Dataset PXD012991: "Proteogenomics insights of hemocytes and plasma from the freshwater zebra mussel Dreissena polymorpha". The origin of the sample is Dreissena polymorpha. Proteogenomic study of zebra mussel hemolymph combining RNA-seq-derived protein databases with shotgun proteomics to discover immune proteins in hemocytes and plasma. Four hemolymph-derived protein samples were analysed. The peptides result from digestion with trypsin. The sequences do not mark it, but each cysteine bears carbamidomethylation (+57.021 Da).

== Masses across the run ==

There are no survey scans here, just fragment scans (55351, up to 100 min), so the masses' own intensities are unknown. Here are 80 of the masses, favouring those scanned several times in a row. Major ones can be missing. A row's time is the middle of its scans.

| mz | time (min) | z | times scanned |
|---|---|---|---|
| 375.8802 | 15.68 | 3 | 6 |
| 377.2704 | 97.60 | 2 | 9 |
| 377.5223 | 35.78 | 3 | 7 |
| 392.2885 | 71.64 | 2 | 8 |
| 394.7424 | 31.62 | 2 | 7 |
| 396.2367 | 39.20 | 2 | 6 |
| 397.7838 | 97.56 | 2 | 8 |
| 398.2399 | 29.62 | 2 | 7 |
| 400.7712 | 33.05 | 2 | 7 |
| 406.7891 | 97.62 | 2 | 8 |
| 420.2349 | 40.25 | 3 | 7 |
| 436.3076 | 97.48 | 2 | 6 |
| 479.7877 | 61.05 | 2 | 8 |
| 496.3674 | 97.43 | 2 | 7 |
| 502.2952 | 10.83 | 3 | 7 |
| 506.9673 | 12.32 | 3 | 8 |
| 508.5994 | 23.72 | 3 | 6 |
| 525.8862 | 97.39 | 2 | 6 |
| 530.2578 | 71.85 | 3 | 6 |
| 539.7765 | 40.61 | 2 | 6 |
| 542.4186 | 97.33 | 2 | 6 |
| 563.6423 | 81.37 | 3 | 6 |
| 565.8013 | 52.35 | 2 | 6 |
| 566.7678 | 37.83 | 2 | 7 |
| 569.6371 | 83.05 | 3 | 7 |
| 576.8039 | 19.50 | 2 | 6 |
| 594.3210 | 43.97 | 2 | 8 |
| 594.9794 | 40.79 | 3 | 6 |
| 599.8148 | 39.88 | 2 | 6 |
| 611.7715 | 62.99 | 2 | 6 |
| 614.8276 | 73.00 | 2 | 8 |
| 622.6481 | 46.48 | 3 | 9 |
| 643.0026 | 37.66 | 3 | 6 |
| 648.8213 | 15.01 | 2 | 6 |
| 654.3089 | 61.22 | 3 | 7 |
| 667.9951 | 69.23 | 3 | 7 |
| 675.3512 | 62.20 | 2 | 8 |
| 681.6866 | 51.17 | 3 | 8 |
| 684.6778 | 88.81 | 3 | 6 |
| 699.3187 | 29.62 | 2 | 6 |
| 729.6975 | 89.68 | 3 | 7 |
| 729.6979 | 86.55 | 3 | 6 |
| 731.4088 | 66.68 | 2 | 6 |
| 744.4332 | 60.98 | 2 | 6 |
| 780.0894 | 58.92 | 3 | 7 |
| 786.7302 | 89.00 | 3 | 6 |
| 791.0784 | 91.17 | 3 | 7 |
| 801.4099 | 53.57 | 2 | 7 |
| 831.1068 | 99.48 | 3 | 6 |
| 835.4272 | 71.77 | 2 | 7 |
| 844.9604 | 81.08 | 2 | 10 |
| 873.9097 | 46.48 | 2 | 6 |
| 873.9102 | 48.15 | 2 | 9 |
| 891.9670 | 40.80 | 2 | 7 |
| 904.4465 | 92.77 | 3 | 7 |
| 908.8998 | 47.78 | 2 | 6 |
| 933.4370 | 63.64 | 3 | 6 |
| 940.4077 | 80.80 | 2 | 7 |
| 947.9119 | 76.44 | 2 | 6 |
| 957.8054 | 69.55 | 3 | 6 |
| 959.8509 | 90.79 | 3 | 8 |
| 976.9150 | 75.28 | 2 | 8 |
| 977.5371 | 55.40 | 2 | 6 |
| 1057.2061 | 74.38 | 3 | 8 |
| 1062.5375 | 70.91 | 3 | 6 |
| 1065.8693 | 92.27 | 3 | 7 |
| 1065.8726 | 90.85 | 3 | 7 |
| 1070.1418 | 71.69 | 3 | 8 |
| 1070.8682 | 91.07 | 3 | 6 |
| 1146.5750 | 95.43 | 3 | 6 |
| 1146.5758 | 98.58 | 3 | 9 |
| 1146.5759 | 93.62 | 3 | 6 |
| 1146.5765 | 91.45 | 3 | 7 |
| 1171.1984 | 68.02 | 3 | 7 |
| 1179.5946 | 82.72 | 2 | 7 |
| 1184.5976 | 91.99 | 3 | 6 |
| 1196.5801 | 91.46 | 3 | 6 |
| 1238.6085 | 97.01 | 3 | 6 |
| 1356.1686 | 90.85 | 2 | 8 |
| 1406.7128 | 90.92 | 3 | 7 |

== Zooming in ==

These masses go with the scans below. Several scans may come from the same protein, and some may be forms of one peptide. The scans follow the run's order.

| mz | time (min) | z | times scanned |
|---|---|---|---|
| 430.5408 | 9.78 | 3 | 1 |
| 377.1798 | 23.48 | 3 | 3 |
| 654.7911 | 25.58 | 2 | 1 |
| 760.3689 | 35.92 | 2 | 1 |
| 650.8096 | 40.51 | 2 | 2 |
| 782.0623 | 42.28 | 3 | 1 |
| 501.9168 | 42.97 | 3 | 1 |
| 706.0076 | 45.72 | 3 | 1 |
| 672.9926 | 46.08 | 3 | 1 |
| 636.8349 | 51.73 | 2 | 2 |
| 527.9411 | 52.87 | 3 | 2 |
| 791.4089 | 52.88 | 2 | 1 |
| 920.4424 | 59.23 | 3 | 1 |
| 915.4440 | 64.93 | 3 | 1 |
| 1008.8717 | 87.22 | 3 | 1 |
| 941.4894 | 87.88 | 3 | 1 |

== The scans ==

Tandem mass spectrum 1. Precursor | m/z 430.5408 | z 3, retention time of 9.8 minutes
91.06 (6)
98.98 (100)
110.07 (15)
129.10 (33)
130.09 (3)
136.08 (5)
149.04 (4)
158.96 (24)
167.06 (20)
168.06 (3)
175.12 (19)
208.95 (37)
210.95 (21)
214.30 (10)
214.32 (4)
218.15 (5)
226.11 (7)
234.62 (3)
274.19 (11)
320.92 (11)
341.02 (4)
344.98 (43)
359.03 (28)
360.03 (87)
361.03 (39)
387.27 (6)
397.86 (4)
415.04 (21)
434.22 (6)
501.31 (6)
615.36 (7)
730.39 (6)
Fragment assignments: 175.12: y1 +R; 274.19: y2 +V; 387.27: y3 +L; 501.31: y4 +N; 615.36: y5 +N; 730.39: y6 +D; 434.22: y7 2+ +H; 110.07: imm(H)
Suggested sequence: KM[Oxidation]M[Oxidation]HDNNLVR
Conf.: 90%
From: Cation-transporting P-type ATPase N-terminal domain-containing protein (DPMN_121501, A0A9D4JTL6)

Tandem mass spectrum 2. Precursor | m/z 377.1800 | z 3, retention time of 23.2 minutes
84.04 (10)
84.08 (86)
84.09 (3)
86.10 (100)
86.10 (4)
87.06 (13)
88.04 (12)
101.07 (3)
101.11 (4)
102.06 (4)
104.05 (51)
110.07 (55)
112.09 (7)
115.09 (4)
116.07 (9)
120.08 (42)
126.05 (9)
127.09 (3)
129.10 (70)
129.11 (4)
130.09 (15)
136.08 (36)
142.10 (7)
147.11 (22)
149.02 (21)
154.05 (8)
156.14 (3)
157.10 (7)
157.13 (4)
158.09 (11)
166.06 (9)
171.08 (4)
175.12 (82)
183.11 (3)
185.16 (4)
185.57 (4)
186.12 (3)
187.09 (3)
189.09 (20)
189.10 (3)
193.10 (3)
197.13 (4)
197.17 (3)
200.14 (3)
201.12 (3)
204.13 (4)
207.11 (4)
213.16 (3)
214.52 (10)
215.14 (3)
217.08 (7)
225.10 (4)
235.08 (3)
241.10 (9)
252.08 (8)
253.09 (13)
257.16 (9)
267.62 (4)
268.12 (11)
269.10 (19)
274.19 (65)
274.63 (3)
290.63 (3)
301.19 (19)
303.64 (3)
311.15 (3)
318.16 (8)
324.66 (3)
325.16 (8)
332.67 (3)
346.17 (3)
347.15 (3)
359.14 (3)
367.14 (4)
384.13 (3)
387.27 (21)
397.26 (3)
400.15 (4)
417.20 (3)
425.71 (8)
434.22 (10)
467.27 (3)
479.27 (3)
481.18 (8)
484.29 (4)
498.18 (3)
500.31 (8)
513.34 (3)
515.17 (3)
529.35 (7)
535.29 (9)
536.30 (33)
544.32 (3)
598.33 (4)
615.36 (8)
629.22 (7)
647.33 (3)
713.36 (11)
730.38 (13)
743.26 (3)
Against scan 1, the neutral mass is about 160.08 Da lighter. Recurring here: scan 1's y1, y2, y3, y5, y6 and y7 2+.
Fragment assignments: 175.12: y1 +R; 274.19: y2 +V; 387.27: y3 +L; 615.36: y5 +NN; 730.38: y6 +D; 434.22: y7 2+ +H; 400.15: b3 +MMH; 515.17: b4 +D; 629.22: b5 +N; 743.26: b6 +N; 158.09: y1-NH3; 257.16: y2-NH3; 484.29: y4-NH3; 598.33: y5-NH3; 713.36: y6-NH3; 425.71: y7-NH3 2+; 367.14: internal HDN; 481.18: internal HDNN; 498.18: internal MHDN; 86.10: imm(L/I); 87.06: imm(N); 88.04: imm(D); 104.05: imm(M); 110.07: imm(H); 112.09: imm(R-NH3); 129.11: imm(R)
Suggested sequence: MMHDNNLVR
Conf.: 99%
From: Cation-transporting P-type ATPase N-terminal domain-containing protein (DPMN_121501, A0A9D4JTL6)

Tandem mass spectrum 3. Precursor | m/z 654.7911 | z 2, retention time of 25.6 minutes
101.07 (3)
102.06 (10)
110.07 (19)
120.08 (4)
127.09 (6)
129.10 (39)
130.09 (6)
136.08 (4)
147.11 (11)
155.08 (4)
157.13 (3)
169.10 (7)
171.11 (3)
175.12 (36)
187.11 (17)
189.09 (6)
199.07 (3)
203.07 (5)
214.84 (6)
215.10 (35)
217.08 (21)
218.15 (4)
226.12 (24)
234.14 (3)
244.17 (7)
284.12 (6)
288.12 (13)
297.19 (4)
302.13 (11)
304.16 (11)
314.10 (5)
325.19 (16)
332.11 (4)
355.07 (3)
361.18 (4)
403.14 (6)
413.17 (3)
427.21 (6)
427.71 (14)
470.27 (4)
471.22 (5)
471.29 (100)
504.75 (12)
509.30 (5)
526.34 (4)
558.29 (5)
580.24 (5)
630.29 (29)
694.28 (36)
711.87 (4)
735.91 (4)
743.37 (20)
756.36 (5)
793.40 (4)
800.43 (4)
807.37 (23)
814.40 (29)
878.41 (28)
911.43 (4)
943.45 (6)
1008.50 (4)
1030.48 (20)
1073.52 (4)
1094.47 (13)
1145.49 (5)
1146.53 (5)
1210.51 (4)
Fragment assignments: 175.12: y1 +R; 304.16: y2 +E; 580.24: y4 +M[Oxidation]E; 694.28: y5 +N; 807.37: y6 +I; 878.41: y7 +A; 1094.47: y9 +SE; 215.10: b2 +VD; 302.13: b3 +S; 630.29: y5-CH4SO; 743.37: y6-CH4SO; 814.40: y7-CH4SO; 943.45: y8-CH4SO; 1030.48: y9-CH4SO; 284.12: b3-H2O; 413.17: b4-H2O; 187.11: a2; 288.12: internal SEA; 314.10: internal DSE-H2O; 332.11: internal DSE; 403.14: internal DSEA; 102.06: imm(E)
Suggested sequence: VDSEAINM[Oxidation]EER
Conf.: 99%
From: Cation-transporting P-type ATPase N-terminal domain-containing protein (DPMN_121501, A0A9D4JTL6)

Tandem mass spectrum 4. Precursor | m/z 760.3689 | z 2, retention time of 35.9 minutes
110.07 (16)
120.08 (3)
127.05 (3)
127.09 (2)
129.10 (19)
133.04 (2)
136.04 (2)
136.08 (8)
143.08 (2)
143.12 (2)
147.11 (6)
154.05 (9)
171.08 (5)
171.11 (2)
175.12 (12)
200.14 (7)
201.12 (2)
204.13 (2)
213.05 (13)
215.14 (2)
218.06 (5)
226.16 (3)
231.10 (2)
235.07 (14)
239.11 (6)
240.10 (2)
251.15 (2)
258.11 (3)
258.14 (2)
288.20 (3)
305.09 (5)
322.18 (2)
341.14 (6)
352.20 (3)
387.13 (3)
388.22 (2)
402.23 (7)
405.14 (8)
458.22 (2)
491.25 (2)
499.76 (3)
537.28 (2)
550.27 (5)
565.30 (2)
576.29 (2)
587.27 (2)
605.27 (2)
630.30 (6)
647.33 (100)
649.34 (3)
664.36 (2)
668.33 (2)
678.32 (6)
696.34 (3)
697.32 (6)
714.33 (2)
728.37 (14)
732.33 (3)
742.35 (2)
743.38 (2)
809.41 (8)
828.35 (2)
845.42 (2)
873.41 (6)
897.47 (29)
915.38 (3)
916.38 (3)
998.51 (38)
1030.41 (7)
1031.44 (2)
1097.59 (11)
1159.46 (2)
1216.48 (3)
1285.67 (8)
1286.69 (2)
Fragment assignments: 175.12: y1 +R; 322.18: y2 +F; 550.27: y5 +GGN; 647.33: y6 +P; 897.47: y8 +HL; 998.51: y9 +T; 499.76: y9 2+; 1097.59: y10 +V; 1285.67: y12 +ST; 235.07: b2 +SM[Oxidation]; 873.41: b8; 630.30: y6-NH3; 743.38: y7-NH3; 491.25: y9-NH3 2+; 171.08: b2-CH4SO; 258.11: b3-CH4SO; 405.14: b4-H2O; 809.41: b8-CH4SO; 845.42: a8; 728.37: precursor-CH4SO 2+; 201.12: internal TV; 239.11: internal TH; 251.15: internal HL; 352.20: internal THL; 110.07: imm(H); 120.08: imm(F)
Suggested sequence: SM[Oxidation]STVTHLPGGNFR
Conf.: 99%
From: Cation-transporting P-type ATPase N-terminal domain-containing protein (DPMN_121501, A0A9D4JTL6)
Probable second peptide in the scan: CGSGEDSMCFNTR, charge 2, m/z 760.78; its peaks: 218.06: b2; 305.09: b3; 537.28: y4; 828.35: y6; 915.38: y7; 1030.41: y8; 1216.48: y10

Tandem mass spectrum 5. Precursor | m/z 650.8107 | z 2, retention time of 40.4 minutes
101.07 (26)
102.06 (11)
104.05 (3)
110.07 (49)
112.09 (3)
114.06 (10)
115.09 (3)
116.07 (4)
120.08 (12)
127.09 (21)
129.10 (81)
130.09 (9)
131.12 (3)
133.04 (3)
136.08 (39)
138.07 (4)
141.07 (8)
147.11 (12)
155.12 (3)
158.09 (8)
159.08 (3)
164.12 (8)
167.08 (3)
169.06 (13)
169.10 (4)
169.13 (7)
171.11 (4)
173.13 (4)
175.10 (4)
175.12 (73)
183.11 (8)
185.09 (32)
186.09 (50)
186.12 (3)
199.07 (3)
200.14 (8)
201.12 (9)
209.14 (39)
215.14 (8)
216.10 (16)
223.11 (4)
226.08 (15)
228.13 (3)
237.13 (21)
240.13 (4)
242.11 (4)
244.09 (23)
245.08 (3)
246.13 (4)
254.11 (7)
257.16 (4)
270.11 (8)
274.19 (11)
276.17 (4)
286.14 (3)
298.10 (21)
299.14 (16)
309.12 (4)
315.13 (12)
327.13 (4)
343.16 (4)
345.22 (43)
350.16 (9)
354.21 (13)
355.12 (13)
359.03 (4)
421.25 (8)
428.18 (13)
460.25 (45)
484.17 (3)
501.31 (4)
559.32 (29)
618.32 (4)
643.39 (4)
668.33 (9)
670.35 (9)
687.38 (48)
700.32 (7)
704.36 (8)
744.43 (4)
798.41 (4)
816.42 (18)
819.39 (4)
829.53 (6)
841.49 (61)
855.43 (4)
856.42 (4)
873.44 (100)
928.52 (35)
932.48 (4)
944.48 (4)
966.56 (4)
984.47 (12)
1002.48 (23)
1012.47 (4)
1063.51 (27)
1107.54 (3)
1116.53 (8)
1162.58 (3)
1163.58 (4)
Fragment assignments: 175.12: y1 +R; 274.19: y2 +V; 345.22: y3 +A; 460.25: y4 +D; 559.32: y5 +V; 687.38: y6 +Q; 816.42: y7 +E; 873.44: y8 +G; 1002.48: y9 +E; 1116.53: y10 +N; 114.06: b1 +[Acetyl]-A; 185.09: b2 +A; 299.14: b3 +N; 428.18: b4 +E; 158.09: y1-NH3; 257.16: y2-NH3; 670.35: y6-NH3; 798.41: y7-H2O; 855.43: y8-H2O; 856.42: y8-NH3; 984.47: y9-H2O; 167.08: b2-H2O; 286.14: internal VDA; 315.13: internal ANE; 343.16: internal QVD; 101.07: imm(Q); 102.06: imm(E); 112.09: imm(R-NH3)
Suggested sequence: [Acetyl]-AANEGEQVDAVR
Conf.: 99%
From: Cation-transporting P-type ATPase N-terminal domain-containing protein (DPMN_121501, A0A9D4JTL6)

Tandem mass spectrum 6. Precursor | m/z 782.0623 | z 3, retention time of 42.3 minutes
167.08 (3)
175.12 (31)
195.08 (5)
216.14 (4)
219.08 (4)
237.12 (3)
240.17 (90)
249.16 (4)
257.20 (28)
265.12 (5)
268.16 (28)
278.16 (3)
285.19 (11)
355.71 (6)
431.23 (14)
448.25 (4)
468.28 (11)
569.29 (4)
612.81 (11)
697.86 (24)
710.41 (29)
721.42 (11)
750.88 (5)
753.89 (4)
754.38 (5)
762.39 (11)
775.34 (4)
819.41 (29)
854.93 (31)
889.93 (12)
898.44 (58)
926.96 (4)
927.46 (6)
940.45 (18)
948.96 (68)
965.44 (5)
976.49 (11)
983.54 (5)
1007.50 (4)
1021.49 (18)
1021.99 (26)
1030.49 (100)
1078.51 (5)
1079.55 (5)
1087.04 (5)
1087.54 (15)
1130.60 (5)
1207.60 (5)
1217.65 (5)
Fragment assignments: 175.12: y1 +R; 468.28: y3 +HR; 710.41: y5 +LE; 355.71: y5 2+; 569.29: y10 2+; 612.81: y11 2+ +S; 697.86: y13 2+ +GL; 762.39: y14 2+ +E; 819.41: y15 2+ +N; 854.93: y16 2+ +A; 898.44: y17 2+ +S; 948.96: y18 2+ +T; 1030.49: y19 2+ +Y; 1087.04: y20 2+ +L; 285.19: b2 +K[Carbamyl]L; 448.25: b3 +Y; 1007.50: b9; 1207.60: b11 +LS; 976.49: y8-NH3; 889.93: y17-NH3 2+; 940.45: y18-NH3 2+; 1021.49: y19-H2O 2+; 1021.99: y19-NH3 2+; 1078.51: y20-NH3 2+; 268.16: b2-NH3; 431.23: b3-NH3; 257.20: a2; 237.12: internal YT-CO; 265.12: internal YT
Suggested sequence: K[Carbamyl]LYTSANEGLSGSPADLEHRR
Conf.: 75%
Other possibilities: [Carbamyl]-KLYTSANEGLSGSPADLEHRR 15%
The site of the modification is ambiguous.
From: Cation-transporting P-type ATPase N-terminal domain-containing protein (DPMN_121501, A0A9D4JTL6)

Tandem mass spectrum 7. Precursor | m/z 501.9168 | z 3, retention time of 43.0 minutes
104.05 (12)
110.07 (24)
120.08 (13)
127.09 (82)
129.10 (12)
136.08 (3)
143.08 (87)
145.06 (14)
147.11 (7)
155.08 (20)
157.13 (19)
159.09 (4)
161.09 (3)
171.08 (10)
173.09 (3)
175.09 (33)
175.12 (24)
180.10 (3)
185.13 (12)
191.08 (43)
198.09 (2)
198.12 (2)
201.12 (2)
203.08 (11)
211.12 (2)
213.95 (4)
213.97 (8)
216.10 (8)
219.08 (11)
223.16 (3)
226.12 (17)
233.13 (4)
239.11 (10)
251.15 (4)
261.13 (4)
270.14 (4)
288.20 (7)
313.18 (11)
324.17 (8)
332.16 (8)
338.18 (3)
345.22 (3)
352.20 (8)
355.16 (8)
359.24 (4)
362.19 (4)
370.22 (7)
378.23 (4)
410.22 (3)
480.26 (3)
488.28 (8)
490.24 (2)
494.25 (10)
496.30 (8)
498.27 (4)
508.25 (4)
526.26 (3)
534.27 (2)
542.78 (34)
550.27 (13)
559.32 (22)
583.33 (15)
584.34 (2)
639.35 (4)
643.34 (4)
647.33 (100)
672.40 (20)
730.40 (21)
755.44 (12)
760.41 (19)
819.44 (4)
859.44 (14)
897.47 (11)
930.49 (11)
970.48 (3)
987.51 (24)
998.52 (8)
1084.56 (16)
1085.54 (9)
Relative to scan 4, this peptide measures about 15.99 Da lighter. The peaks in common include that scan's y1, y5, y6, y8 and y9. Shifted by that mass: that scan's b2 to 219.08.
Fragment assignments: 175.12: y1 +R; 550.27: y5; 647.33: y6 +P; 324.17: y6 2+; 760.41: y7 +L; 897.47: y8 +H; 998.52: y9 +T; 643.34: y12 2+ +STV; 219.08: b2 +SM; 191.08: a2; 338.18: internal VTH; 352.20: internal THL; 104.05: imm(M); 110.07: imm(H); 120.08: imm(F)
Suggested sequence: SMSTVTHLPGGNFR
Conf.: 99%
From: Cation-transporting P-type ATPase N-terminal domain-containing protein (DPMN_121501, A0A9D4JTL6)
Probable second peptide in the scan: AMSGAPGAEFSHALR, charge 3, m/z 501.25; its peaks: 203.08: b2; 288.20: y2; 359.24: y3; 496.30: y4; 583.33: y5; 730.40: y6; 859.44: y7; 987.51: y9; 1084.56: y10

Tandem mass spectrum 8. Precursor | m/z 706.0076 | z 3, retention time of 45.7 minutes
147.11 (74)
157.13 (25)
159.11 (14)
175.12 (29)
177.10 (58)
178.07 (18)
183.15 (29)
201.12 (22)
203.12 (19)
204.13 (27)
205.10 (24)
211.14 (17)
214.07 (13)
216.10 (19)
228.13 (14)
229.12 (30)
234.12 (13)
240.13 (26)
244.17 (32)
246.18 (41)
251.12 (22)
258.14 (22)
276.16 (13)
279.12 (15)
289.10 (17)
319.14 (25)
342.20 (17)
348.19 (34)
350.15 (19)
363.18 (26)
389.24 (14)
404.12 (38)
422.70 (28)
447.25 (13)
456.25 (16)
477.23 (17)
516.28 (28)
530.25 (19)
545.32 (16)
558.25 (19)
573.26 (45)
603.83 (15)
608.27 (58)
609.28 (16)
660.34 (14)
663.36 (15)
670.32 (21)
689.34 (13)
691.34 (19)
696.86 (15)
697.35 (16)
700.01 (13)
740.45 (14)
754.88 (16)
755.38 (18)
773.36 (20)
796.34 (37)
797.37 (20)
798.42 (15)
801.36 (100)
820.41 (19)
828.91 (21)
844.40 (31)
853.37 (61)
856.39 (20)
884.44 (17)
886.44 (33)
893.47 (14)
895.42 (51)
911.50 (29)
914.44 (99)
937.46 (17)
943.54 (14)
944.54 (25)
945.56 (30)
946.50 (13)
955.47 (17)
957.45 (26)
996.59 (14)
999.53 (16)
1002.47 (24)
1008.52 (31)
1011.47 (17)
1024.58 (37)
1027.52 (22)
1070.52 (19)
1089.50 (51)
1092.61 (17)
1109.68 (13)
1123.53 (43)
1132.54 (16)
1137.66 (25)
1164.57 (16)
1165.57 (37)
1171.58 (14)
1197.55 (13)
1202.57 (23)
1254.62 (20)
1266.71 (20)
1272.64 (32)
Fragment assignments: 147.11: y1 +K; 204.13: y2 +G; 348.19: y4 +GS; 477.23: y5 +E; 608.27: y6 +M; 844.40: y8 +HV; 422.70: y8 2+; 1002.47: y10 +GT; 1089.50: y11 +S; 1202.57: y12 +L; 573.26: b5; 670.32: b6 +P; 801.36: b7 +M; 914.44: b8 +L; 1027.52: b9 +L; 1171.58: b11 +SG; 1272.64: b12 +T; 754.88: b14 2+ +HV; 1254.62: b12-H2O; 159.11: a2; 773.36: a7; 886.44: a8; 999.53: a9; 700.01: precursor-H2O 3+; 240.13: internal LSG-H2O; 258.14: internal LSG; 755.38: b14 2+ isotope
Suggested sequence: SVDRDPMLLSGTHVMEGSGK
Conf.: 99%
From: Cation-transporting P-type ATPase N-terminal domain-containing protein (DPMN_121501, A0A9D4JTL6)

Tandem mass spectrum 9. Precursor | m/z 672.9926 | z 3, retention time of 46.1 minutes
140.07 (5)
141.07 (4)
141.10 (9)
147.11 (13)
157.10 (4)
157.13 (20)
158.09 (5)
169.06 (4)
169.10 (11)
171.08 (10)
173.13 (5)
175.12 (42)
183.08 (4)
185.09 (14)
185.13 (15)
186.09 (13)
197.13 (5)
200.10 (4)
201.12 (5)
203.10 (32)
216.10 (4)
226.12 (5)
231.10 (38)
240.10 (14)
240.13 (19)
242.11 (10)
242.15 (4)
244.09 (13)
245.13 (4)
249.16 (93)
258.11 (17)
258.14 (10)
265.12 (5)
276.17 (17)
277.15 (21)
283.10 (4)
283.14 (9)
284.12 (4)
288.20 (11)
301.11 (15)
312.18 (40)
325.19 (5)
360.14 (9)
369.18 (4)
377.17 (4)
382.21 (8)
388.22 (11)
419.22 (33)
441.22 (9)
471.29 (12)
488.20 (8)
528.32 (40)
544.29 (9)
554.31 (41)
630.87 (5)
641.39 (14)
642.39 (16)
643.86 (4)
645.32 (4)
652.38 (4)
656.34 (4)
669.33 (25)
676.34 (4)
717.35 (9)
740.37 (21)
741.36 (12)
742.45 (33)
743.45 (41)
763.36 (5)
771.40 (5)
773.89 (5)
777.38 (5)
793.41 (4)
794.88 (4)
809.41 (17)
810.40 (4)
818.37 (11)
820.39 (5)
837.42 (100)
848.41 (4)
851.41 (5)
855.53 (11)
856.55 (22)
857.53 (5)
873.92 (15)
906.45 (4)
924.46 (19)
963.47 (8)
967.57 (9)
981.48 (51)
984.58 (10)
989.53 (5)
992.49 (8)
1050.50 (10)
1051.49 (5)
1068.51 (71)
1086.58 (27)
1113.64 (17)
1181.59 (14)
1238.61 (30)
Fragment assignments: 175.12: y1 +R; 312.18: y2 +H; 441.22: y3 +E; 554.31: y4 +L; 669.33: y5 +D; 740.37: y6 +A; 837.42: y7 +P; 419.22: y7 2+; 924.46: y8 +S; 981.48: y9 +G; 1068.51: y10 +S; 1181.59: y11 +L; 1238.61: y12 +G; 741.36: y14 2+ +NE; 820.39: y16 2+ +SA; 277.15: b2 +LY; 158.09: y1-NH3; 906.45: y8-H2O; 963.47: y9-H2O; 1050.50: y10-H2O; 818.37: b8-H2O; 249.16: a2; 141.10: internal PA-CO; 157.10: internal SP-CO; 169.10: internal PA; 173.13: internal LS-CO; 185.09: internal SP; 186.09: internal AN; 201.12: internal LS; 216.10: internal NE-CO; 240.13: internal GLS-H2O; 242.11: internal GSP; 244.09: internal NE; 258.14: internal GLS; 265.12: internal YT; 283.10: internal NEG-H2O; 284.12: internal PAD; 301.11: internal NEG
Suggested sequence: LYTSANEGLSGSPADLEHR
Conf.: 99%
From: Cation-transporting P-type ATPase N-terminal domain-containing protein (DPMN_121501, A0A9D4JTL6)
Probable second peptide in the scan: TEEQITLGPQVK, charge 2, m/z 671.86; its peaks: 147.11: y1; 231.10: b2; 360.14: b3; 471.29: y4; 488.20: b4; 528.32: y5; 742.45: y7; 855.53: y8

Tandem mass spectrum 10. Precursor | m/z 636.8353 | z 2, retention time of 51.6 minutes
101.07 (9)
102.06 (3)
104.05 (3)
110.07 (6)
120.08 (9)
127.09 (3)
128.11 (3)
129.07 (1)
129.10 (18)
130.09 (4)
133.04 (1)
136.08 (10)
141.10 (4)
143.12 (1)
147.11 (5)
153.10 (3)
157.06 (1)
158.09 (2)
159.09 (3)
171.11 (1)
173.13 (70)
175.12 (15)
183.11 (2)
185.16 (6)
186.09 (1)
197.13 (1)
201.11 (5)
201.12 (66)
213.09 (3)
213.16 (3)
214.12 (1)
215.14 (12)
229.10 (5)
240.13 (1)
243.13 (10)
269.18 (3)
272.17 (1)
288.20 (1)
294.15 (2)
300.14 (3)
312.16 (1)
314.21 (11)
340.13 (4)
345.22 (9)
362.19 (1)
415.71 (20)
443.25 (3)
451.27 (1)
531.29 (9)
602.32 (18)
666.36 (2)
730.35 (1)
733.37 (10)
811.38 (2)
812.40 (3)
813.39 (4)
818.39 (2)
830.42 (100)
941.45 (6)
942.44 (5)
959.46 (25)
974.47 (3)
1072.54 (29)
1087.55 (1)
Fragment assignments: 175.12: y1 +R; 288.20: y2 +L; 345.22: y3 +G; 531.29: y5 +GE; 602.32: y6 +A; 733.37: y7 +M; 830.42: y8 +P; 415.71: y8 2+; 959.46: y9 +E; 1072.54: y10 +I; 201.12: b2 +TV; 314.21: b3 +I; 443.25: b4 +E; 158.09: y1-NH3; 812.40: y8-H2O; 813.39: y8-NH3; 941.45: y9-H2O; 942.44: y9-NH3; 183.11: b2-H2O; 173.13: a2; 101.07: internal AG-CO; 129.07: internal AG; 143.12: internal GL-CO; 171.11: internal GL; 185.16: internal VI-CO; 201.11: internal PM-CO; 213.16: internal VI; 215.14: internal IE-CO; 229.10: internal PM; 243.13: internal IE; 300.14: internal PMA; 102.06: imm(E); 104.05: imm(M)
Suggested sequence: TVIEPMAGEGLR
Conf.: 99%
From: Cation-transporting P-type ATPase N-terminal domain-containing protein (DPMN_121501, A0A9D4JTL6)

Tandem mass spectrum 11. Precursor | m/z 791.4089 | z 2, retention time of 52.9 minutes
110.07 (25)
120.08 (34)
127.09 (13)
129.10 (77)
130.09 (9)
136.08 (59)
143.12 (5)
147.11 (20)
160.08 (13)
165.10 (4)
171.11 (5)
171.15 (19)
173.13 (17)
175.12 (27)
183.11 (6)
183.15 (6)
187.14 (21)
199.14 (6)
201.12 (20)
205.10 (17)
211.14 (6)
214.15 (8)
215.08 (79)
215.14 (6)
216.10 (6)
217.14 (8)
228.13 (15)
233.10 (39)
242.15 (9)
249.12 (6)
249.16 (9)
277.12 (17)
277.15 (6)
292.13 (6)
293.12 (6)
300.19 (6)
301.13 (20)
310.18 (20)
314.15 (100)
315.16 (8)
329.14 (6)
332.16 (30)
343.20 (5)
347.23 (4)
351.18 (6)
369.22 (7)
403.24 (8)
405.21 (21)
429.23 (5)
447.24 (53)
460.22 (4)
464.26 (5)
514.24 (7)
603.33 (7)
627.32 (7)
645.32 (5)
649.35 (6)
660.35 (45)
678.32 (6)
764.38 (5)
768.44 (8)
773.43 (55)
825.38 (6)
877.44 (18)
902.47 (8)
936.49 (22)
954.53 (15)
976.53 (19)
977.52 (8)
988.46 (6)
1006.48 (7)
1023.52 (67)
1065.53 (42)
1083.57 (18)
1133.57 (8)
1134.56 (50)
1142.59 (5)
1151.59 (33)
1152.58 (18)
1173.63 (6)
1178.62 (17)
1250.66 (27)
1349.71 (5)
Fragment assignments: 147.11: y1 +K; 310.18: y2 +Y; 447.24: y3 +H; 603.33: y5 +GV; 660.35: y6 +G; 773.43: y7 +I; 936.49: y8 +Y; 1023.52: y9 +S; 1151.59: y10 +Q; 1250.66: y11 +V; 1349.71: y12 +V; 233.10: b2 +MT; 332.16: b3 +V; 129.10: y1-H2O; 130.09: y1-NH3; 1006.48: y9-NH3; 1133.57: y10-H2O; 1134.56: y10-NH3; 215.08: b2-H2O; 314.15: b3-H2O; 205.10: a2; 143.12: internal IG-CO; 171.11: internal IG; 171.15: internal VV-CO; 173.13: internal TV-CO; 183.11: internal TV-H2O; 199.14: internal VV; 201.12: internal TV; 216.10: internal QS; 228.13: internal VQ; 300.19: internal TVV; 301.13: internal HY; 351.18: internal GGVH; 110.07: imm(H); 136.08: imm(Y)
Suggested sequence: MTVVQSYIGGVHYK
Conf.: 99%
From: Cation-transporting P-type ATPase N-terminal domain-containing protein (DPMN_121501, A0A9D4JTL6)
Probable second peptide in the scan: IYQIYEGTAQIQR, charge 2, m/z 791.92; its peaks: 175.12: y1; 405.21: b3; 902.47: y8; 1065.53: y9; 1178.62: y10

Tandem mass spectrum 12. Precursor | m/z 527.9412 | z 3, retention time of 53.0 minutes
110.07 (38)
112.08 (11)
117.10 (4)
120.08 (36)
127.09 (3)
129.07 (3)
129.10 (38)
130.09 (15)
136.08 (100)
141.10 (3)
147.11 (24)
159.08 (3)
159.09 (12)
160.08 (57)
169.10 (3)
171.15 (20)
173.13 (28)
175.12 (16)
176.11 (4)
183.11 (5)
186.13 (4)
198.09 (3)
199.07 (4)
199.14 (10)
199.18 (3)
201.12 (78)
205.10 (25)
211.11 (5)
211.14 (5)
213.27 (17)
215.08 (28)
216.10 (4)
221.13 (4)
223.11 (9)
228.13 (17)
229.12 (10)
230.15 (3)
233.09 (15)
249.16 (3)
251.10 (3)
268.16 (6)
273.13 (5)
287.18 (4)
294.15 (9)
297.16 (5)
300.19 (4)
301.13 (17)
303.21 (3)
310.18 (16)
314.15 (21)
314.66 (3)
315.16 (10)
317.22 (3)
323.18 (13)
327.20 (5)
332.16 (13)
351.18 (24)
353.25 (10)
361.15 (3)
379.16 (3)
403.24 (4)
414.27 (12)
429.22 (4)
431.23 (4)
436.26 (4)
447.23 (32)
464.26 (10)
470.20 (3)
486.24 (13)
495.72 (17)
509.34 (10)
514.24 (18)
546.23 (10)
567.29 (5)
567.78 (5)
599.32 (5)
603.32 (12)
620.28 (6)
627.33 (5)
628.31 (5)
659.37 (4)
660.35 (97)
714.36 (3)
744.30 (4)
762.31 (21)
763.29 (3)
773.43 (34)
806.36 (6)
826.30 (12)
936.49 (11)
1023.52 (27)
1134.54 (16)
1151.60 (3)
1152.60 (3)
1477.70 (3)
The same neutral mass as scan 11, in a different charge state and at about the same time. Recurring here: scan 11's y1, y2, y3, y5, y6, y7, y8 and y9.
Fragment assignments: 147.11: y1 +K; 310.18: y2 +Y; 447.23: y3 +H; 603.32: y5 +GV; 660.35: y6 +G; 773.43: y7 +I; 936.49: y8 +Y; 1023.52: y9 +S; 233.09: b2 +MT; 332.16: b3 +V; 431.23: b4 +V; 129.10: y1-H2O; 130.09: y1-NH3; 429.22: y3-H2O; 567.29: y10-H2O 2+; 567.78: y10-NH3 2+; 215.08: b2-H2O; 314.15: b3-H2O; 628.31: b6-H2O; 205.10: a2; 171.15: internal VV-CO; 173.13: internal TV-CO; 183.11: internal TV-H2O; 198.09: internal QS-H2O; 199.14: internal VV; 201.12: internal TV; 216.10: internal QS; 223.11: internal SY-CO; 228.13: internal VQ; 251.10: internal SY; 273.13: internal HY-CO; 300.19: internal TVV; 301.13: internal HY; 327.20: internal VVQ; 351.18: internal GGVH; 110.07: imm(H); 136.08: imm(Y)
Suggested sequence: MTVVQSYIGGVHYK
Conf.: 99%
From: Cation-transporting P-type ATPase N-terminal domain-containing protein (DPMN_121501, A0A9D4JTL6)

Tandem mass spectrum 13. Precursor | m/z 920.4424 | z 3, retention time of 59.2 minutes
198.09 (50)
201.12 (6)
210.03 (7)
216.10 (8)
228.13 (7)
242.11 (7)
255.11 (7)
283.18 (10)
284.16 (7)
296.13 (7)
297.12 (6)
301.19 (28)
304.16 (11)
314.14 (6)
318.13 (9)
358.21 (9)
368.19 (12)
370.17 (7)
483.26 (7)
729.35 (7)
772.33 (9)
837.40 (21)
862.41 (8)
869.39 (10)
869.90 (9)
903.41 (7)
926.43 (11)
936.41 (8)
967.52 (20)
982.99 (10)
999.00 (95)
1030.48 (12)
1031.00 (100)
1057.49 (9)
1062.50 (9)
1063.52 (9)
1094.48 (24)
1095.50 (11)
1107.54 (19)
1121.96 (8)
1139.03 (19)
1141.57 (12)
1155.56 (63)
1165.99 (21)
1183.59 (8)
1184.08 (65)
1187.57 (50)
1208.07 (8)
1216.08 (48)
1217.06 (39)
Fragment assignments: 304.16: y2 +ER; 1094.48: y9; 869.39: y15 2+; 1031.00: y18 2+ +PLL; 1095.50: y19 2+ +E; 1139.03: y20 2+ +S; 1187.57: y21 2+ +P; 1216.08: y22 2+ +G; 216.10: b3 +GTG; 483.26: b6 +LGP; 1030.48: y9-CH4SO; 999.00: y18-CH4SO 2+; 1063.52: y19-CH4SO 2+; 1184.08: y22-CH4SO 2+; 198.09: b3-H2O; 368.19: b5-H2O; 1155.56: b23-NH3 2+; 201.12: internal LS; 228.13: internal IN; 242.11: internal GPS
Suggested sequence: GTGLGPSEPLLSEGRVDSEAINM[Oxidation]EER
Conf.: 90%
From: Cation-transporting P-type ATPase N-terminal domain-containing protein (DPMN_121501, A0A9D4JTL6)

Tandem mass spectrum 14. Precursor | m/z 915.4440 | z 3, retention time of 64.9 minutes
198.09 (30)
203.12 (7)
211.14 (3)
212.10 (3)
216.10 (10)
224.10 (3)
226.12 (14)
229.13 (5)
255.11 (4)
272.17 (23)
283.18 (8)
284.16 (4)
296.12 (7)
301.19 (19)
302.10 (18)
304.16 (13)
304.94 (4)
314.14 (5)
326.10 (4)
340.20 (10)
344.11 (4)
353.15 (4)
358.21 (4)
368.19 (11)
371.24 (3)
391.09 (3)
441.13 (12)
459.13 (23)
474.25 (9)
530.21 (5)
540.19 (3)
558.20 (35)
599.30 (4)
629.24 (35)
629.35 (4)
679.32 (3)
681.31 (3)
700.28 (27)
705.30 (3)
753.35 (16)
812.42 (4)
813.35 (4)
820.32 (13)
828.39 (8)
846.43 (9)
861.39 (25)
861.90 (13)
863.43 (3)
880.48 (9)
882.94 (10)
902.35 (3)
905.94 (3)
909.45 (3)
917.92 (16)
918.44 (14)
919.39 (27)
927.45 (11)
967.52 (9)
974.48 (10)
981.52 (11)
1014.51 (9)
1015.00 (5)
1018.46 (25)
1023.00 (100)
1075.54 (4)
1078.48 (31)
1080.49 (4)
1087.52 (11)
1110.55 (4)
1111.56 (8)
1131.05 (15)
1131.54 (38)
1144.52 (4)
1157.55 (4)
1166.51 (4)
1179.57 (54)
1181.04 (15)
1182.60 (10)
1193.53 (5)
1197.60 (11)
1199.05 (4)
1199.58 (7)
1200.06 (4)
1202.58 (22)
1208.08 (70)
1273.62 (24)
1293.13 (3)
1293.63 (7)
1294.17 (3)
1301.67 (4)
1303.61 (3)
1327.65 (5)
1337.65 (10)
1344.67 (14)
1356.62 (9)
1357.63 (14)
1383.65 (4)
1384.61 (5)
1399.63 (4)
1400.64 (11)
Fragment assignments: 304.16: y2 +ER; 1078.48: y9; 1193.53: y10 +D; 753.35: y13 2+ +GRV; 861.39: y15 2+ +SE; 917.92: y16 2+ +L; 974.48: y17 2+ +L; 1023.00: y18 2+ +P; 1087.52: y19 2+ +E; 1131.05: y20 2+ +S; 1179.57: y21 2+ +P; 1208.08: y22 2+ +G; 1293.13: y24 2+ +GL; 216.10: b3 +GTG; 1014.51: y18-NH3 2+; 1199.05: y22-H2O 2+; 1199.58: y22-NH3 2+; 198.09: b3-H2O; 368.19: b5-H2O; 681.31: b8-H2O; 909.45: precursor-NH3 3+; 296.12: internal PSE-H2O; 314.14: internal PSE; 1131.54: y20 2+ isotope; 1293.63: y24 2+ isotope
Suggested sequence: GTGLGPSEPLLSEGRVDSEAINMEER as its M+1 isotope
Conf.: 99%
From: Cation-transporting P-type ATPase N-terminal domain-containing protein (DPMN_121501, A0A9D4JTL6)

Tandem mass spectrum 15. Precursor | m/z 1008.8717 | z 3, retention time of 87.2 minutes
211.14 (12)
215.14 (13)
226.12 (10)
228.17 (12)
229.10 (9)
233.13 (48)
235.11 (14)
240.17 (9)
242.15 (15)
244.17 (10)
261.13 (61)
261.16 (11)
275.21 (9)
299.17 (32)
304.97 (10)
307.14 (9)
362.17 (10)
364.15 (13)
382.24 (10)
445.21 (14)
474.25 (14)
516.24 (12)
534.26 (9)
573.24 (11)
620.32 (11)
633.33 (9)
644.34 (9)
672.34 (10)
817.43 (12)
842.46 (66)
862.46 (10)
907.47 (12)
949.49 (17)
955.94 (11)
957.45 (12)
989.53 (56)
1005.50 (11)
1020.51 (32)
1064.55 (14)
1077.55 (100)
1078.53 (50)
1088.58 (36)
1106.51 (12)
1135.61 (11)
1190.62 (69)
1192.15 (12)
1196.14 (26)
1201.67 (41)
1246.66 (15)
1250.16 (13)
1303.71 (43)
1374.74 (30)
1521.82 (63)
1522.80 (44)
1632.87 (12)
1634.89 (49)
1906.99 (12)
Fragment assignments: 275.21: y2 +KK; 620.32: y5 +ESE; 862.46: y7 +LE; 949.49: y8 +S; 1020.51: y9 +A; 1077.55: y10 +G; 1190.62: y11 +L; 1303.71: y12 +L; 1374.74: y13 +A; 1521.82: y14 +F; 1634.89: y15 +I; 1196.14: y23 2+; 261.13: b2 +M[Oxidation]L; 362.17: b3 +T; 534.26: b5 +TA; 633.33: b6 +V; 474.25: y4-NH3; 445.21: b4-H2O; 516.24: b5-H2O; 672.34: b7-H2O; 233.13: a2; 215.14: internal LT; 242.15: internal LGA
Suggested sequence: M[Oxidation]LTTAVGVNSQTGIIFALLGASLEESEKK as its M+1 isotope
Conf.: 99%
From: Cation-transporting P-type ATPase N-terminal domain-containing protein (DPMN_121501, A0A9D4JTL6)

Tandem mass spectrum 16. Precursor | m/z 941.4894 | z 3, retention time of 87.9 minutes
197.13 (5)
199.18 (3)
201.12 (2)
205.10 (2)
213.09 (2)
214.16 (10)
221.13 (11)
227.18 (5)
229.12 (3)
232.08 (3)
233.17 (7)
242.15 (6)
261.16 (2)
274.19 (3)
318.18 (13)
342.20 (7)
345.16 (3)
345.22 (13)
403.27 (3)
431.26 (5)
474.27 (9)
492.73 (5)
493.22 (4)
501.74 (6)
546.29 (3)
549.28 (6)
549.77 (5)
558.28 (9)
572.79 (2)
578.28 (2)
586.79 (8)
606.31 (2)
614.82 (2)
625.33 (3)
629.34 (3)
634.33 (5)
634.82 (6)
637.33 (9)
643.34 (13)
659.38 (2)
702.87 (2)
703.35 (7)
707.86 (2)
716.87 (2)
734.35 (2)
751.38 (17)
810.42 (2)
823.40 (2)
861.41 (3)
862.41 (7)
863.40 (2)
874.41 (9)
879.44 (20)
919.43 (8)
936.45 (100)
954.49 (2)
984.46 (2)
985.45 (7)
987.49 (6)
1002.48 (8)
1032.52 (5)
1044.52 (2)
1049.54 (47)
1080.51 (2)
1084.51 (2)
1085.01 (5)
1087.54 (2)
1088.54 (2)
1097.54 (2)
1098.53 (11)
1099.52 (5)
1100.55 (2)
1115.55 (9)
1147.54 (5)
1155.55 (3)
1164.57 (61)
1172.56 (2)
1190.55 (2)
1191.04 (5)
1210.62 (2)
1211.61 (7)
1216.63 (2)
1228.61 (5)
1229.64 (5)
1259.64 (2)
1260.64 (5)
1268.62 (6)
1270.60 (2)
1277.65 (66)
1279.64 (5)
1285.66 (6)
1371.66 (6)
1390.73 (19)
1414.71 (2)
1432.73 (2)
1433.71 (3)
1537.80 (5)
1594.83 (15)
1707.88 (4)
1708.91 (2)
Fragment assignments: 274.19: y2 +VR; 345.22: y3 +A; 474.27: y4 +E; 637.33: y5 +Y; 751.38: y6 +N; 879.44: y7 +Q; 936.45: y8 +G; 1049.54: y9 +L; 1164.57: y10 +D; 1277.65: y11 +L; 1390.73: y12 +I; 1537.80: y13 +F; 1594.83: y14 +G; 242.15: b2 +QL; 1002.48: b9; 501.74: b9 2+; 1115.55: b10 +L; 558.28: b10 2+; 614.82: b11 2+ +L; 1285.66: b12 +G; 643.34: b12 2+; 1432.73: b13 +F; 716.87: b13 2+; 734.35: y6-NH3; 861.41: y7-H2O; 862.41: y7-NH3; 919.43: y8-NH3; 1032.52: y9-NH3; 1147.54: y10-NH3; 1259.64: y11-H2O; 1260.64: y11-NH3; 625.33: b6-NH3; 984.46: b9-H2O; 985.45: b9-NH3; 492.73: b9-H2O 2+; 493.22: b9-NH3 2+; 1097.54: b10-H2O; 1098.53: b10-NH3; 549.28: b10-H2O 2+; 549.77: b10-NH3 2+; 1210.62: b11-H2O; 1211.61: b11-NH3; 606.31: b11-NH3 2+; 1268.62: b12-NH3; 634.33: b12-H2O 2+; 634.82: b12-NH3 2+; 1414.71: b13-H2O; 707.86: b13-H2O 2+; 214.16: a2; 199.18: internal LL-CO; 201.12: internal LD-CO; 205.10: internal GF; 227.18: internal LL; 229.12: internal LD; 232.08: internal CA; 233.17: internal FI-CO; 261.16: internal FI; 318.18: internal LGF; 342.20: internal ILD; 345.16: internal CAL; 431.26: internal LLGF
Suggested sequence: QLGNKTECALLGFILDLGQNYEAVR
Conf.: 99%
From: Cation-transporting P-type ATPase N-terminal domain-containing protein (DPMN_121501, A0A9D4JTL6)

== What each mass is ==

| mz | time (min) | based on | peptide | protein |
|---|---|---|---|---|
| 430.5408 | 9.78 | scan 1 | KM[Oxidation]M[Oxidation]HDNNLVR | Cation-transporting P-type ATPase N-terminal domain-containing protein (A0A9D4JTL6) |
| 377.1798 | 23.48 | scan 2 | MMHDNNLVR | Cation-transporting P-type ATPase N-terminal domain-containing protein (A0A9D4JTL6) |
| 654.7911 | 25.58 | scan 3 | VDSEAINM[Oxidation]EER | Cation-transporting P-type ATPase N-terminal domain-containing protein (A0A9D4JTL6) |
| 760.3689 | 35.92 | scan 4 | SM[Oxidation]STVTHLPGGNFR | Cation-transporting P-type ATPase N-terminal domain-containing protein (A0A9D4JTL6) |
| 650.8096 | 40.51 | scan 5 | [Acetyl]-AANEGEQVDAVR | Cation-transporting P-type ATPase N-terminal domain-containing protein (A0A9D4JTL6) |
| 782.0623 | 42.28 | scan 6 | K[Carbamyl]LYTSANEGLSGSPADLEHRR (site uncertain) | Cation-transporting P-type ATPase N-terminal domain-containing protein (A0A9D4JTL6) |
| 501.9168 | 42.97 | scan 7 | SMSTVTHLPGGNFR | Cation-transporting P-type ATPase N-terminal domain-containing protein (A0A9D4JTL6) |
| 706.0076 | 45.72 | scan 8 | SVDRDPMLLSGTHVMEGSGK | Cation-transporting P-type ATPase N-terminal domain-containing protein (A0A9D4JTL6) |
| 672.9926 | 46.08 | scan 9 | LYTSANEGLSGSPADLEHR | Cation-transporting P-type ATPase N-terminal domain-containing protein (A0A9D4JTL6) |
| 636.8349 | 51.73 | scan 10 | TVIEPMAGEGLR | Cation-transporting P-type ATPase N-terminal domain-containing protein (A0A9D4JTL6) |
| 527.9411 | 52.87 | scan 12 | MTVVQSYIGGVHYK | Cation-transporting P-type ATPase N-terminal domain-containing protein (A0A9D4JTL6) |
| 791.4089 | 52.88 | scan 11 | MTVVQSYIGGVHYK | Cation-transporting P-type ATPase N-terminal domain-containing protein (A0A9D4JTL6) |
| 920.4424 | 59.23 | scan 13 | GTGLGPSEPLLSEGRVDSEAINM[Oxidation]EER | Cation-transporting P-type ATPase N-terminal domain-containing protein (A0A9D4JTL6) |
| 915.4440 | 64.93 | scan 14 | GTGLGPSEPLLSEGRVDSEAINMEER as its M+1 isotope | Cation-transporting P-type ATPase N-terminal domain-containing protein (A0A9D4JTL6) |
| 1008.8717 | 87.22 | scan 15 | M[Oxidation]LTTAVGVNSQTGIIFALLGASLEESEKK as its M+1 isotope | Cation-transporting P-type ATPase N-terminal domain-containing protein (A0A9D4JTL6) |
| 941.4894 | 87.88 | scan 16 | QLGNKTECALLGFILDLGQNYEAVR | Cation-transporting P-type ATPase N-terminal domain-containing protein (A0A9D4JTL6) |

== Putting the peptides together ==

- Scans 1, 2, 3, 4, 5, 6, 7, 8, 9, 10, 11, 12, 13, 14, 15 and 16: 13 peptides of Cation-transporting P-type ATPase N-terminal domain-containing protein (DPMN_121501, A0A9D4JTL6). These scans cover residues 130-141, 179-199, 366-414, 434-459, 595-604, 631-644, 685-709, 729-742 and 780-791 of its 969 residues.